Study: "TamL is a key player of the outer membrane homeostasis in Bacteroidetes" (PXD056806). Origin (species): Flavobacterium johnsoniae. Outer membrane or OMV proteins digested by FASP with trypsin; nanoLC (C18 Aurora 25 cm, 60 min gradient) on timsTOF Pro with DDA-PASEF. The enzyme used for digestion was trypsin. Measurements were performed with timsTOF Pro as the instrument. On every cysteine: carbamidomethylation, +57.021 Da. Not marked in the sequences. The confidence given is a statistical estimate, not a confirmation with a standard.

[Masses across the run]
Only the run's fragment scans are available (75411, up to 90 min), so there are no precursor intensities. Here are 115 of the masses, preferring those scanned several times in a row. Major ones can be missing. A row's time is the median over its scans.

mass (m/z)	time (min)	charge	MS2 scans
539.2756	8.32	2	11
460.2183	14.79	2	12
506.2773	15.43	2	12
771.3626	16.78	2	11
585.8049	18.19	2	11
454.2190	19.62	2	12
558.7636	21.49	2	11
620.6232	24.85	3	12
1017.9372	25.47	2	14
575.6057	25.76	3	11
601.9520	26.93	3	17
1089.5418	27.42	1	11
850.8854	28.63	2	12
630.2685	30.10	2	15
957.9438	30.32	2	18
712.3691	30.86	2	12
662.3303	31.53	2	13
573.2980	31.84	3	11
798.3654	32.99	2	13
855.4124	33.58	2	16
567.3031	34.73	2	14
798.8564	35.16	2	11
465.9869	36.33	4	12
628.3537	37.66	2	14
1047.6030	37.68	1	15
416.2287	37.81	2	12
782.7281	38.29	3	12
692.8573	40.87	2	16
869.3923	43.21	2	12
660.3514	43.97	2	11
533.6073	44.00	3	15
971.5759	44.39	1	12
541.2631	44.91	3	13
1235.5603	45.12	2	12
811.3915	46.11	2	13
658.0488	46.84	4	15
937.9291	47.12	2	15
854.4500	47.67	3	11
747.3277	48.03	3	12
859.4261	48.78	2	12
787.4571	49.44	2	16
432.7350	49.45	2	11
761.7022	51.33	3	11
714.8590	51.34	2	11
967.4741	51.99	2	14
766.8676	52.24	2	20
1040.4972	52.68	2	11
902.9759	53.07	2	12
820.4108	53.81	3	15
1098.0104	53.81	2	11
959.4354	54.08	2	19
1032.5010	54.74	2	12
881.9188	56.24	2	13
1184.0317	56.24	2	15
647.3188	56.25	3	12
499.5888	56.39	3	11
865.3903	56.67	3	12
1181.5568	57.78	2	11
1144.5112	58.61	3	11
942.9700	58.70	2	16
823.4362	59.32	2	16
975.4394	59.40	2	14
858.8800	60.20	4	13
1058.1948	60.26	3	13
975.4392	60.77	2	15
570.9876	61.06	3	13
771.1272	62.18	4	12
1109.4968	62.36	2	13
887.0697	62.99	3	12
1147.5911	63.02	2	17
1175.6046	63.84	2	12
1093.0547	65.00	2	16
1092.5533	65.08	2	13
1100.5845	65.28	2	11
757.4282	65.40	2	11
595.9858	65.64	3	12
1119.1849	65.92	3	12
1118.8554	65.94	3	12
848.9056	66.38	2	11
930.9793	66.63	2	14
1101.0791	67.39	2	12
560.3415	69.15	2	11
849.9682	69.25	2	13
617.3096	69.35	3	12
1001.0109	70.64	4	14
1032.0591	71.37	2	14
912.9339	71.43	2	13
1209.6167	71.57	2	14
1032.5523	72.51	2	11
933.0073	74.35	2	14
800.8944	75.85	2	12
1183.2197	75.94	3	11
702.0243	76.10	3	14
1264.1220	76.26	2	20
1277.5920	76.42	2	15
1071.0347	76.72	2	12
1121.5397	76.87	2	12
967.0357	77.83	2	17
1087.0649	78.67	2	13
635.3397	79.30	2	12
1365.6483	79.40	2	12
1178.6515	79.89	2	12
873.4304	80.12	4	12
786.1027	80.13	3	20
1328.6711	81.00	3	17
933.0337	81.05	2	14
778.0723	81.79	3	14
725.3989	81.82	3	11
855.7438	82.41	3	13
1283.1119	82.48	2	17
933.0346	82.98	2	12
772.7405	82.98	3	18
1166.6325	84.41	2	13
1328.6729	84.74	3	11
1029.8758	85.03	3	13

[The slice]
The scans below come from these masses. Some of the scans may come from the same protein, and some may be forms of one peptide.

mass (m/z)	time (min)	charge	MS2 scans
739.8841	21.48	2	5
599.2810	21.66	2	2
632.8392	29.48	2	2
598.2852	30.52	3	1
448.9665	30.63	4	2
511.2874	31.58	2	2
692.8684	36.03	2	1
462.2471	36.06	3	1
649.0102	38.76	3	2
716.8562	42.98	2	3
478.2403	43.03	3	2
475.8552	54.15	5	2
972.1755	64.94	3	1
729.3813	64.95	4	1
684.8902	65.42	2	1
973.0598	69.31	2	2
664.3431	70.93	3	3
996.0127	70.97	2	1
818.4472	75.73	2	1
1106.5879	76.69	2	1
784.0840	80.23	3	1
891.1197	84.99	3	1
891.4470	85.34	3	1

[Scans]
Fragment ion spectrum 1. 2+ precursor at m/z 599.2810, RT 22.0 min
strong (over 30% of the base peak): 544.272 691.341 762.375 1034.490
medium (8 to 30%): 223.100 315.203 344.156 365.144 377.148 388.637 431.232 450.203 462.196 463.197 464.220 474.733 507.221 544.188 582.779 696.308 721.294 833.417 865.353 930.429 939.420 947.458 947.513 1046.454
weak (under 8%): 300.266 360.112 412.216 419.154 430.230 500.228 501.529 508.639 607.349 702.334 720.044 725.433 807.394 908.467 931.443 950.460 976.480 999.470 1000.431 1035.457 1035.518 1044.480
Candidates, best first:
1) YSNAAFNDPAK, 99%
Protein: SusC-like TonB-dependent receptor (Fjoh_3525, A5FE36)
Assigned peaks:
762.375 y7
691.341 y6
544.272 y5
1034.490 y10
947.458 y9
833.417 y8
365.144 b3
377.148 internal FND
315.203 y3
507.221 b5
344.156 internal SNAA
865.353 b8-H2O
930.429 y9-NH3
419.154 b4-NH3
412.216 y4-H2O
430.230 y4

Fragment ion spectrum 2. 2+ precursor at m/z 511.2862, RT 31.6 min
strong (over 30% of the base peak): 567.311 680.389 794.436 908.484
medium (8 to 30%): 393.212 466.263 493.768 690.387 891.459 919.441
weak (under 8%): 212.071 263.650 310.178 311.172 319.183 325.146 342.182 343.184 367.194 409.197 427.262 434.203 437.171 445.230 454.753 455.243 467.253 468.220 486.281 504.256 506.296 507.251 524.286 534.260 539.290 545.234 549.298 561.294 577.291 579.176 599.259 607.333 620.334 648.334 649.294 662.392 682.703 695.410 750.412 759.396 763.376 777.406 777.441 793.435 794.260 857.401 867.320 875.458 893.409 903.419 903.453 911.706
Candidates, best first:
1) INNITVGYK, 99%
Protein: SusC-like TonB-dependent receptor (Fjoh_3525, A5FE36)
Assigned peaks:
794.436 y7
567.311 y5
908.484 y8
680.389 y6
891.459 y8-NH3
466.263 y4
367.194 y3
310.178 y2
549.298 y5-H2O
539.290 b5-NH3
454.753 y8++
342.182 b3
777.406 y7-NH3
875.458 b8
662.392 y6-H2O
325.146 b3-NH3

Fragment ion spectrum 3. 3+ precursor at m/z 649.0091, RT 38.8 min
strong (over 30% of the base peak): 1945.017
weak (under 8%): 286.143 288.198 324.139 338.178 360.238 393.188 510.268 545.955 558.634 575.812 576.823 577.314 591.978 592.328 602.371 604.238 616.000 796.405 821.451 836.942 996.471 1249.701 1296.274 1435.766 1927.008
Candidates, best first:
1) TATHVGEVSNKGYEIALR, 90%
Protein: SusC-like TonB-dependent receptor (Fjoh_3525, A5FE36)
Assigned peaks:
1945.017 p
1249.701 y11
821.451 y7
1435.766 y13
510.268 b5
996.471 b10
575.812 y10++
393.188 b4-H2O
288.198 y2

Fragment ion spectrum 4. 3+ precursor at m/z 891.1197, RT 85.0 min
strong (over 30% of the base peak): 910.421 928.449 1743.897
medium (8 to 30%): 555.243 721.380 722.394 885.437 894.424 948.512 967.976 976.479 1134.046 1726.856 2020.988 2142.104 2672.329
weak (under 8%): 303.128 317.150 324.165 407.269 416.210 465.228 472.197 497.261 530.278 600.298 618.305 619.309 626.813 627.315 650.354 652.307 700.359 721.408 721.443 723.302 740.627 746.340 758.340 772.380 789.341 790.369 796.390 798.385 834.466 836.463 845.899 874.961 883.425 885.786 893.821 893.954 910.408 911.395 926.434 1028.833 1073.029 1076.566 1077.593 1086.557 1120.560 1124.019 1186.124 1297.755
Candidates, best first:
1) STNINNNGLPNIDDLQNLANELFK, 90%
Protein: cysteine desulfurase (Fjoh_4655, A5FAW9)
Assigned peaks:
1743.897 y15
928.449 b9
910.421 b9-H2O
948.512 y8
1726.856 y15-NH3
2142.104 y19
721.380 y6
555.243 internal PNIDD
885.437 p-NH3+++
416.210 b4
530.278 y9-NH3++
758.340 b7
303.128 b3
650.354 y5
1076.566 y9
407.269 y3
834.466 y7

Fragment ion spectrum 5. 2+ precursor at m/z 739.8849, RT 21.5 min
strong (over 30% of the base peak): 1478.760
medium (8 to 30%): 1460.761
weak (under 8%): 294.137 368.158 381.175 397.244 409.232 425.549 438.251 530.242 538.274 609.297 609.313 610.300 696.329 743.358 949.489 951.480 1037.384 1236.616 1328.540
Candidates, best first:
1) EISLSPDKAEHPR, 90%
Protein: cysteine desulfurase (Fjoh_4655, A5FAW9)
Assigned peaks:
1478.760 p
949.489 y8
538.274 y4
409.232 y3
609.313 y5

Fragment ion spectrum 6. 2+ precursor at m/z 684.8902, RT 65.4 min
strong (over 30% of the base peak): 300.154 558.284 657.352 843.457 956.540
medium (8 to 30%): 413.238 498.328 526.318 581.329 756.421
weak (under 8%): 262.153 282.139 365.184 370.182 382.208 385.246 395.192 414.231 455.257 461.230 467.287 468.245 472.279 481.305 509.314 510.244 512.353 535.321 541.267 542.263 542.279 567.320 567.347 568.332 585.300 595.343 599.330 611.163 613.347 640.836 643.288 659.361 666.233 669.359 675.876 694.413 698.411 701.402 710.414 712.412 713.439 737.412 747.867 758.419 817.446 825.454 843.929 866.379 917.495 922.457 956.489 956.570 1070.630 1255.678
Candidates, best first:
1) LGELLSVVPAENK, 99%
Protein: NADH:ubiquinone reductase (non-electrogenic) (Fjoh_2851, A5FFZ2)
Assigned peaks:
843.457 y8
558.284 y5
956.540 y9
300.154 b3
657.352 y6
413.238 b4
756.421 y7
526.318 b5
498.328 a5
694.413 b7-H2O
461.230 y4
541.267 y5-NH3
613.347 b6
675.876 p-H2O++
535.321 y10++
595.343 b6-H2O
1255.678 y12
825.454 y8-H2O
712.412 b7
282.139 b3-H2O

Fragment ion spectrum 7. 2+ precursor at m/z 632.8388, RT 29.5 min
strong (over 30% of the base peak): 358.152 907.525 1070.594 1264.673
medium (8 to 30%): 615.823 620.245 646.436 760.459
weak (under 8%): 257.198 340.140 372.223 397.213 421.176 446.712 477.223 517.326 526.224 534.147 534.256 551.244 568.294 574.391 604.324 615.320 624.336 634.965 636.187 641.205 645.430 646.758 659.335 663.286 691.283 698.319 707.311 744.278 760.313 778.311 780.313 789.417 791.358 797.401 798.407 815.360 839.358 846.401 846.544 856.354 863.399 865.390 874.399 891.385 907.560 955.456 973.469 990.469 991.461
Candidates, best first:
1) GHYFDASLVKK, 99%
Protein: cysteine desulfurase (Fjoh_4655, A5FAW9)
Assigned peaks:
1264.673 p
907.525 y8
1070.594 y9
358.152 b3
760.459 y7
620.245 b5
663.286 a6
691.283 b6
340.140 b3-H2O
863.399 a8
604.324 y10++
891.385 b8
372.223 y7-NH3++
624.336 p-NH3++
257.198 y2-H2O
645.430 y6
760.313 b7-H2O
574.391 y5
990.469 b9
778.311 b7

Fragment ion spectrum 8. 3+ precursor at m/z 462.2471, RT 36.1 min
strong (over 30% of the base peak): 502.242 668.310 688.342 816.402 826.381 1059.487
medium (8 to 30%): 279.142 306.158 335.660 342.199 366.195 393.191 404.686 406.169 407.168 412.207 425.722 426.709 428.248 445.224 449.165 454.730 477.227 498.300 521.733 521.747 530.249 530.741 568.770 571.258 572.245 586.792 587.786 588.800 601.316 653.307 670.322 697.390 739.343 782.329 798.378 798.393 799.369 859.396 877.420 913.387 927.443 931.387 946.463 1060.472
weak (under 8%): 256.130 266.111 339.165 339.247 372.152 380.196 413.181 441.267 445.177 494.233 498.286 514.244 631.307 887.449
Candidates, best first:
1) VLIDGAQSVSHMK, 99%
Protein: cysteine desulfurase (Fjoh_4655, A5FAW9)
Assigned peaks:
688.342 y6
502.242 y4
816.402 y7
1059.487 y10
798.393 y7-H2O
670.322 y6-H2O
601.316 y5
342.199 internal LID
586.792 y11++
521.733 y10-NH3++
799.369 y7-NH3
530.249 y10++
927.443 y9-NH3
697.390 b7
372.152 internal DGAQ
887.449 y8
441.267 b4
498.286 b5

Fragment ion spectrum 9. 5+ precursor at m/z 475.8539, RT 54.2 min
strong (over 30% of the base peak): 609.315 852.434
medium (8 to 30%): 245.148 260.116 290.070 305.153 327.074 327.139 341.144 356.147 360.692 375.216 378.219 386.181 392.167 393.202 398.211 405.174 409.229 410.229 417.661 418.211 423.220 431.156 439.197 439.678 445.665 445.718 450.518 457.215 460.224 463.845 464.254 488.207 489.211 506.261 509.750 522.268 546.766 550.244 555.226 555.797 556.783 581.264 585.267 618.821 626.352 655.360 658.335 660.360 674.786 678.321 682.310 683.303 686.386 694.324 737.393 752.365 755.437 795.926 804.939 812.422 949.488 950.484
Relative to scan 5, this peptide measures about 896.48 Da heavier. The peaks in common include scan 5's y3, y5 and y8.
Candidates, best first:
1) ALPNEFPKEISLSPDKAEHPR, 90%
Protein: cysteine desulfurase (Fjoh_4655, A5FAW9)
Assigned peaks:
852.434 y7
609.315 y5
737.393 y6
678.321 internal PDKAEH
949.488 y8
509.750 y9-H2O++
618.821 y11++
585.267 internal PNEFP
418.211 y7-NH3++
341.144 internal PNE
360.692 y6-NH3++
378.219 b4-H2O
305.153 y5++
752.365 b7-NH3
409.229 y3

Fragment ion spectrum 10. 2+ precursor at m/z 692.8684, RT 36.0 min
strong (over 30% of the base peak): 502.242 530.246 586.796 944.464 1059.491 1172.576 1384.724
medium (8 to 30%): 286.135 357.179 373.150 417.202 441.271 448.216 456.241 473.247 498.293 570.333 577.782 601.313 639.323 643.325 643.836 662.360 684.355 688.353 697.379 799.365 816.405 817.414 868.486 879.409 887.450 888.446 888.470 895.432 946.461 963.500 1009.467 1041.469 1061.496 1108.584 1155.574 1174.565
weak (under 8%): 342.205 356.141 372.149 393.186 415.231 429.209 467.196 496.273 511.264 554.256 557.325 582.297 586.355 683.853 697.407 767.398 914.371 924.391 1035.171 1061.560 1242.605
Same neutral mass as scan 8, at another charge and at about the same time. Shared peaks include scan 8's y4, y5, y6, y7, y8, y10, y10++ and y11++.
Candidates, best first:
1) VLIDGAQSVSHMK, 99%
Protein: cysteine desulfurase (Fjoh_4655, A5FAW9)
Assigned peaks:
1059.491 y10
502.242 y4
1384.724 p
944.464 y9
1172.576 y11
586.796 y11++
530.246 y10++
643.325 y12++
441.271 b4
688.353 y6
601.313 y5
799.365 y7-NH3
887.450 y8
697.379 b7
577.782 y11-H2O++
816.405 y7
1041.469 y10-H2O
357.179 internal IDGA
498.293 b5
684.355 p-NH3++
767.398 b8-NH3
356.141 internal SHM
342.205 internal LID
372.149 internal DGAQ
683.853 p-H2O++

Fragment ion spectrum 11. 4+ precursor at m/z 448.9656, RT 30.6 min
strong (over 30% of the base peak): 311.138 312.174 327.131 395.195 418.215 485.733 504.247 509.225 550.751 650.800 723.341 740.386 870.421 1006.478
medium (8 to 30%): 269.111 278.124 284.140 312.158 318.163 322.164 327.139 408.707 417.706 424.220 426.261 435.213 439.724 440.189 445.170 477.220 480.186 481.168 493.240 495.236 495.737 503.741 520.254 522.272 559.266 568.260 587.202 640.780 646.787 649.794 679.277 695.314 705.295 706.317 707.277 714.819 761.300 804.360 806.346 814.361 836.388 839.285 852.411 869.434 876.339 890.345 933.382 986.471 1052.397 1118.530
Candidates, best first:
1) IAYFYEHENSNIHR, 99%
Protein: cysteine desulfurase (Fjoh_4655, A5FAW9)
Assigned peaks:
740.386 y6
312.174 y2
1006.478 y8
723.341 y11++
714.819 y11-NH3++
435.213 y7++
495.737 y8-NH3++ isotope
568.260 y9++
559.266 y9-H2O++
495.236 y8-NH3++
852.411 y7-NH3
640.780 y10-H2O++
503.741 y8++
869.434 y7
522.272 y4-NH3
649.794 y10++

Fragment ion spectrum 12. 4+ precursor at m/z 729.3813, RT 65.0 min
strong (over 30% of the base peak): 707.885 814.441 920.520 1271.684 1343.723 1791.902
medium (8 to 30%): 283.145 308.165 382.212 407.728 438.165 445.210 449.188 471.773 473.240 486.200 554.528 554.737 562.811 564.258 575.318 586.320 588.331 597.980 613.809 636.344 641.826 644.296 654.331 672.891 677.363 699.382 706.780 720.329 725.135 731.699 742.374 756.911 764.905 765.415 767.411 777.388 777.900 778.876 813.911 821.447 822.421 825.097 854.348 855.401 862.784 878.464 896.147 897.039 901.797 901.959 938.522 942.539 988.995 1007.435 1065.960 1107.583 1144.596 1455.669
Candidates, best first:
1) ETVNGKPLVWFDNAATTQKPQSVIDR, 90%
Protein: cysteine desulfurase (Fjoh_4655, A5FAW9)
Assigned peaks:
1343.723 y12
1271.684 b11
814.441 y7
920.520 b9-H2O
707.885 y13++
988.995 y17++
636.344 b11++
822.421 y15++
764.905 y14++
813.911 y15-NH3++
777.388 b14-H2O++
821.447 b8-H2O
942.539 y8
725.135 p-NH3++++
1107.583 b10-NH3
742.374 b13-NH3++
699.382 y6-H2O
562.811 b10++
471.773 y8++
586.320 y10++
938.522 b9
407.728 y7++

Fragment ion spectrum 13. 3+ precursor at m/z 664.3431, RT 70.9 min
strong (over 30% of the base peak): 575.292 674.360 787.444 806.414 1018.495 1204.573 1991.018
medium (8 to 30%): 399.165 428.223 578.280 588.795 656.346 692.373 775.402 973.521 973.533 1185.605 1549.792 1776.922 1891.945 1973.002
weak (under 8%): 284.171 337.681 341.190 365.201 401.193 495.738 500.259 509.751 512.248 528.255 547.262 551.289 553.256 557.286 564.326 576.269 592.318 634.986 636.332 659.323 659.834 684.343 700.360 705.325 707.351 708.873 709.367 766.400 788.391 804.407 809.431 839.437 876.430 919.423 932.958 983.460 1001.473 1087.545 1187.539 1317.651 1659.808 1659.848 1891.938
Candidates, best first:
1) VDVQHLNPDWLVFSGHK, 99%
Protein: cysteine desulfurase (Fjoh_4655, A5FAW9)
Assigned peaks:
674.360 y6
575.292 y5
1991.018 p
1204.573 b10
806.414 b7
1018.495 b9
787.444 y7
973.521 y8
1185.605 y10
1549.792 y13
1891.945 y16
428.223 y4
692.373 b6
775.402 y13++
1776.922 y15
399.165 internal PDW
656.346 y6-H2O
788.391 b7-H2O
1187.539 b10-NH3
1001.473 b9-NH3
509.751 b9++
557.286 y5-H2O
341.190 y3
1317.651 b11
1659.848 y14-H2O
766.400 y13-H2O++
512.248 internal PDWL
700.360 b12-NH3++
337.681 y6++
659.323 b11++
708.873 b12++
284.171 y2
839.437 y14++

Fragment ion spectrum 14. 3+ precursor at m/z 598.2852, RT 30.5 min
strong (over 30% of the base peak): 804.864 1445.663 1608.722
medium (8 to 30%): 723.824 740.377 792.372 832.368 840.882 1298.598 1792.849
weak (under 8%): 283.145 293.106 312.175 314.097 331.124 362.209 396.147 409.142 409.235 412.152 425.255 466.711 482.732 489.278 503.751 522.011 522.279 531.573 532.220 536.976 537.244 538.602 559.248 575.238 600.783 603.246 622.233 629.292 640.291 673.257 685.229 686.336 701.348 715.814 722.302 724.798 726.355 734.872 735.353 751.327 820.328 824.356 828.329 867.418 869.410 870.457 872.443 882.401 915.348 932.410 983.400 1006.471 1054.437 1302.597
Same neutral mass as scan 11, in a different charge state and at about the same time. Shared peaks include that scan's y2, y6, y8 and y8++.
Candidates, best first:
1) IAYFYEHENSNIHR, 99%
Protein: cysteine desulfurase (Fjoh_4655, A5FAW9)
Assigned peaks:
1608.722 y12
804.864 y12++
1445.663 y11
1298.598 y10
1792.849 p
740.377 y6
522.279 y4-NH3
331.124 internal ENS
425.255 y3
503.751 y8++
1006.471 y8
312.175 y2
603.246 internal YFYE
869.410 y7

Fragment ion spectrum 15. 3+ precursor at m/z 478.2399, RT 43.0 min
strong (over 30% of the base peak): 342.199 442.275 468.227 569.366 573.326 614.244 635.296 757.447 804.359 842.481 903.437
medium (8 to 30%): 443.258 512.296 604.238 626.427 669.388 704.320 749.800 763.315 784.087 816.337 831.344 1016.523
Candidates, best first:
1) STDIIVGNSFDHK, 45%
2) STDLIVGNSFDHK, 45%
The I/L forms fit the peaks equally well.
Protein: cysteine desulfurase (Fjoh_4655, A5FAW9)
Assigned peaks, assuming the first:
903.437 y8
804.359 y7
635.296 b12-NH3++
1016.523 y9

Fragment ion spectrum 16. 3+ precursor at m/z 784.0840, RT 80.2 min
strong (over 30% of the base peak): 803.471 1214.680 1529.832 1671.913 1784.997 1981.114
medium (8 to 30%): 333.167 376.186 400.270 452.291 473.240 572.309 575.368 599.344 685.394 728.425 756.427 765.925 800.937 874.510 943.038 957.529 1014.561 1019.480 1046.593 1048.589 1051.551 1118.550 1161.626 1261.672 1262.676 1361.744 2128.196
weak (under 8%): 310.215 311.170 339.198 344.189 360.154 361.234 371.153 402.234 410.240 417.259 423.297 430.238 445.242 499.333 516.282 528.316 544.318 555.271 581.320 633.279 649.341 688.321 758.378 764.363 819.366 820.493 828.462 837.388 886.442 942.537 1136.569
Candidates, best first:
1) ISMLGFDSVSVPATAAPMTITLK, 90%
Protein: SusC-like TonB-dependent receptor (Fjoh_3525, A5FE36)
Assigned peaks:
1214.680 y12
803.471 y7
874.510 y8
1118.550 b11-H2O
1019.480 b10-H2O
1046.593 y10
575.368 y5
764.363 b7
445.242 b4
649.341 b6
1136.569 b11
402.234 y7++

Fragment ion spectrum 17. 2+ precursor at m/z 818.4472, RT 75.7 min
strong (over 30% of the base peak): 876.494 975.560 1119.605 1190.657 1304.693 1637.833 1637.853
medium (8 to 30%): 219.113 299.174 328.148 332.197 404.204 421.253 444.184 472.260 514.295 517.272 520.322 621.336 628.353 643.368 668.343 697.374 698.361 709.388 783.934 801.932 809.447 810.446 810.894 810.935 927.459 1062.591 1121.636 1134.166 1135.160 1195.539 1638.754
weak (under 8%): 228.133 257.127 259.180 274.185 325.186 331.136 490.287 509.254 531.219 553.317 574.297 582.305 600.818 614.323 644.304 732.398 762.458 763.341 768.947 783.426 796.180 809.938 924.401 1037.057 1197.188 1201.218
Candidates, best first:
1) AFLNAGSVNEIVFVR, 99%
Protein: cysteine desulfurase (Fjoh_4655, A5FAW9)
Assigned peaks:
1119.605 y10
876.494 y7
975.560 y8
1190.657 y11
1304.693 y12
517.272 b5
421.253 y3
709.388 y13++
520.322 y4
809.447 p-H2O++
1062.591 y9
332.197 b3
219.113 b2
762.458 y6
809.938 p-NH3++
274.185 y2
228.133 internal LN
574.297 b6
644.304 b7-NH3

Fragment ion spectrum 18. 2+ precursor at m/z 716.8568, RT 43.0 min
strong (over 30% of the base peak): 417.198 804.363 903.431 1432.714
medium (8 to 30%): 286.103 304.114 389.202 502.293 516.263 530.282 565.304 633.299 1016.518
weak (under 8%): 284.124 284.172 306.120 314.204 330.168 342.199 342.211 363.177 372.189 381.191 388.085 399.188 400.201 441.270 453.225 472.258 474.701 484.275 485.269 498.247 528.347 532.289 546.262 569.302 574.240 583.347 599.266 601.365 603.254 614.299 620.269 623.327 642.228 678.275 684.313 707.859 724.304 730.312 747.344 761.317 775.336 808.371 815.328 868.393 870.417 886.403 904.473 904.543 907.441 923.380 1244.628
Candidates, best first:
1) STDIIVGNSFDHK, 50%
2) STDLIVGNSFDHK, 50%
The I/L forms fit the peaks equally well.
Protein: cysteine desulfurase (Fjoh_4655, A5FAW9)
Assigned peaks, assuming the first:
417.198 b4
903.431 y8
804.363 y7
1432.714 p
530.282 b5
389.202 a4
1016.518 y9
304.114 b3
565.304 y10++
286.103 b3-H2O
633.299 y5
886.403 y8-NH3
546.262 y4
1244.628 y11
614.299 y11-NH3++
707.859 p-H2O++
284.172 y2
870.417 b9-NH3
381.191 y3-H2O
730.312 y6-NH3
399.188 b4-H2O
747.344 y6
330.168 internal TDI
441.270 internal DIIV

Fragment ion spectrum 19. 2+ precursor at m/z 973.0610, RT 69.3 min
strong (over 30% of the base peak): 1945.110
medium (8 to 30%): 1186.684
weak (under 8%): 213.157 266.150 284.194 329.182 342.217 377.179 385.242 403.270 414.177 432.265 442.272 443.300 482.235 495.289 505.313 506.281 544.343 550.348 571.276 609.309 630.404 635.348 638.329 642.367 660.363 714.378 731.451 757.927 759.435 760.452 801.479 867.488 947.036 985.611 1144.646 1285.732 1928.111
Candidates, best first:
1) LVAFTQVSNALGTVTPAKK, 99%
Protein: cysteine desulfurase (Fjoh_4655, A5FAW9)
Assigned peaks:
1945.110 p
1186.684 y12
801.479 y8
443.300 y4
757.927 y15++
544.343 y5
642.367 b6-H2O
660.363 b6
1285.732 y13
377.179 internal FTQ
213.157 b2
1144.646 b11
329.182 internal TQV
985.611 y10
759.435 b7
284.194 b3

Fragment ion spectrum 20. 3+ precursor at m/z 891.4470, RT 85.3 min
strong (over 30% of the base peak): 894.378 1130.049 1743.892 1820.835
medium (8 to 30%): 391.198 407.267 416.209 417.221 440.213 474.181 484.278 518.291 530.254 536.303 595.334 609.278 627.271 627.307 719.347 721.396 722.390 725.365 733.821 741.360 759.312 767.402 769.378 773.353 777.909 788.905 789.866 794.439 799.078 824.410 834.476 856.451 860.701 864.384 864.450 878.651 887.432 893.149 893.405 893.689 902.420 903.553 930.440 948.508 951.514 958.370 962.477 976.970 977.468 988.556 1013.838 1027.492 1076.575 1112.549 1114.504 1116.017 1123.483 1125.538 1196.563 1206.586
Against scan 4, the neutral mass is about 0.98 Da heavier. Shared peaks include scan 4's b4, y3, y6, y7, y8, y9 and y15. Moved by the same mass: that scan's b7 to 759.312.
Candidates, best first:
1) STNINNN[+0.9840]GLPNIDDLQNLANELFK, 75%
2) STNINNNGLPNIDDLQNLANELFK picked at isotope +1, 5%
3) STNINN[+0.9840]NGLPNIDDLQNLANELFK, 5%
Protein: cysteine desulfurase (Fjoh_4655, A5FAW9)
Assigned peaks, assuming the first:
1743.892 y15
1820.835 b17-H2O
834.476 y7
721.396 y6
530.254 b5
595.334 y10++
759.312 b7
536.303 y4
948.508 y8
1076.575 y9
416.209 b4
627.271 b6-NH3
1123.483 b11-NH3
440.213 internal PNID
518.291 y4-H2O
407.267 y3

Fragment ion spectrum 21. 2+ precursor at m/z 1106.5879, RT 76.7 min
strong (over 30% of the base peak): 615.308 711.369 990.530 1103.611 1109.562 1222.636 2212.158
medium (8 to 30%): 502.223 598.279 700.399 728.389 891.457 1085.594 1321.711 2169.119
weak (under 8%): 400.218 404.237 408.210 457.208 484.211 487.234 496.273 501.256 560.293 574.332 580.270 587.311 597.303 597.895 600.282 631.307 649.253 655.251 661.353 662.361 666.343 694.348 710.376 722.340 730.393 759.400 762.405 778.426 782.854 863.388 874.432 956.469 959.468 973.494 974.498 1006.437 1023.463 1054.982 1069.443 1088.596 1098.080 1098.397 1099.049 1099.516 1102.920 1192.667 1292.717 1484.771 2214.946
Candidates, best first:
1) NTTNAILYVLPYSTSGLTQR, 90%
Protein: SusC-like TonB-dependent receptor (Fjoh_3525, A5FE36)
Assigned peaks:
2212.158 p
1109.562 y10
990.530 b9
1222.636 y11
615.308 b6
1103.611 b10
711.369 b7-NH3
598.279 b6-NH3
728.389 b7
891.457 b8
1085.594 b10-H2O
502.223 b5
700.399 a7
1321.711 y12
874.432 b8-NH3
1484.771 y13
484.211 b5-H2O
574.332 y5
400.218 internal TNAI
973.494 b9-NH3
1098.080 p-NH3++
661.353 y6
762.405 y7
710.376 b7-H2O
587.311 a6
597.303 b6-H2O

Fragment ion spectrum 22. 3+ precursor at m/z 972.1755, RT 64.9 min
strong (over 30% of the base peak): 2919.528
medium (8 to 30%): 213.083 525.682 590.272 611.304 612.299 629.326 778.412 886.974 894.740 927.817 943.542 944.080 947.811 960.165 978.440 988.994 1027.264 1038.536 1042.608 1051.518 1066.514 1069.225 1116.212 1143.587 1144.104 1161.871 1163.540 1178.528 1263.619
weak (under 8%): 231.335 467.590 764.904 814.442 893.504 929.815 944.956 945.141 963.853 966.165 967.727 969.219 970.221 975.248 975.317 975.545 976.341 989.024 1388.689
Same neutral mass as scan 12, in a different charge state and at about the same time. Shared peaks include scan 12's y7, y14++ and y17++.
Candidates, best first:
1) ETVNGKPLVWFDNAATTQKPQSVIDR, 60%
Protein: cysteine desulfurase (Fjoh_4655, A5FAW9), if the peptide is right
Assigned peaks:
629.326 b6
611.304 b6-H2O
988.994 y17++
1143.587 y20++
1038.536 y18++
612.299 b6-NH3
764.904 y14++
814.442 y7
966.165 p-H2O+++

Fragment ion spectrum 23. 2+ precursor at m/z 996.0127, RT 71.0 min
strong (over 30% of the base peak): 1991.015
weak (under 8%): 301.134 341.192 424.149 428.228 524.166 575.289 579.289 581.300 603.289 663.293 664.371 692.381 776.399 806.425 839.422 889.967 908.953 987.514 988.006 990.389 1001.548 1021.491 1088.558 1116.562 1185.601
Same neutral mass as scan 13, at another charge and at about the same time. The peaks in common include scan 13's b6, b7, y3, y4, y5, y10 and y14++.
Candidates, best first:
1) VDVQHLNPDWLVFSGHK, 90%
Protein: cysteine desulfurase (Fjoh_4655, A5FAW9)
Assigned peaks:
1991.015 p
806.425 b7
575.289 y5
988.006 p-NH3++ isotope
579.289 b5
692.381 b6
987.514 p-NH3++
428.228 y4
839.422 y14++
1185.601 y10
341.192 y3
1088.558 y9

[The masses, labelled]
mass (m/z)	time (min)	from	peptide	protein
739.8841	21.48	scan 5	EISLSPDKAEHPR	cysteine desulfurase (A5FAW9)
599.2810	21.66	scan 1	YSNAAFNDPAK	SusC-like TonB-dependent receptor (A5FE36)
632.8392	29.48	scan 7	GHYFDASLVKK	cysteine desulfurase (A5FAW9)
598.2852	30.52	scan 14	IAYFYEHENSNIHR	cysteine desulfurase (A5FAW9)
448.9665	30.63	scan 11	IAYFYEHENSNIHR	cysteine desulfurase (A5FAW9)
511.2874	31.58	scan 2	INNITVGYK	SusC-like TonB-dependent receptor (A5FE36)
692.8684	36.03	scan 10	VLIDGAQSVSHMK	cysteine desulfurase (A5FAW9)
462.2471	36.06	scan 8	VLIDGAQSVSHMK	cysteine desulfurase (A5FAW9)
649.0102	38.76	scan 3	TATHVGEVSNKGYEIALR	SusC-like TonB-dependent receptor (A5FE36)
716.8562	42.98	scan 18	STDIIVGNSFDHK (I or L uncertain)	cysteine desulfurase (A5FAW9)
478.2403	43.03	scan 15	STDIIVGNSFDHK (I or L uncertain)	cysteine desulfurase (A5FAW9)
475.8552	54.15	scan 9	ALPNEFPKEISLSPDKAEHPR	cysteine desulfurase (A5FAW9)
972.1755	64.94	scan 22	ETVNGKPLVWFDNAATTQKPQSVIDR (uncertain)	cysteine desulfurase (A5FAW9), if the peptide is right
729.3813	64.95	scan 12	ETVNGKPLVWFDNAATTQKPQSVIDR	cysteine desulfurase (A5FAW9)
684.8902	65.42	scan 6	LGELLSVVPAENK	NADH:ubiquinone reductase (non-electrogenic) (A5FFZ2)
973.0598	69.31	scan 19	LVAFTQVSNALGTVTPAKK	cysteine desulfurase (A5FAW9)
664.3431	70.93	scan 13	VDVQHLNPDWLVFSGHK	cysteine desulfurase (A5FAW9)
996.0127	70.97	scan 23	VDVQHLNPDWLVFSGHK	cysteine desulfurase (A5FAW9)
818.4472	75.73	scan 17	AFLNAGSVNEIVFVR	cysteine desulfurase (A5FAW9)
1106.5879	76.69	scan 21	NTTNAILYVLPYSTSGLTQR	SusC-like TonB-dependent receptor (A5FE36)
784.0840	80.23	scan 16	ISMLGFDSVSVPATAAPMTITLK	SusC-like TonB-dependent receptor (A5FE36)
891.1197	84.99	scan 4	STNINNNGLPNIDDLQNLANELFK	cysteine desulfurase (A5FAW9)
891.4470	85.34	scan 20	STNINNN[+0.9840]GLPNIDDLQNLANELFK (modification uncertain)	cysteine desulfurase (A5FAW9)

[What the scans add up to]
- Scans 1, 2, 3, 16 and 21: 5 peptides of SusC-like TonB-dependent receptor (Fjoh_3525, A5FE36). These scans cover residues 71-93, 258-268, 700-737 and 926-934 of its 1000 residues.
- Scans 4, 5, 7, 8, 9, 10, 11, 12, 13, 14, 15, 17, 18, 19, 20 and 23: 11 peptides of cysteine desulfurase (Fjoh_4655, A5FAW9). These scans cover residues 2-46, 219-231, 238-248, 255-294, 316-330, 405-423 and 435-464 of its 644 residues. Scan 22 may belong here too.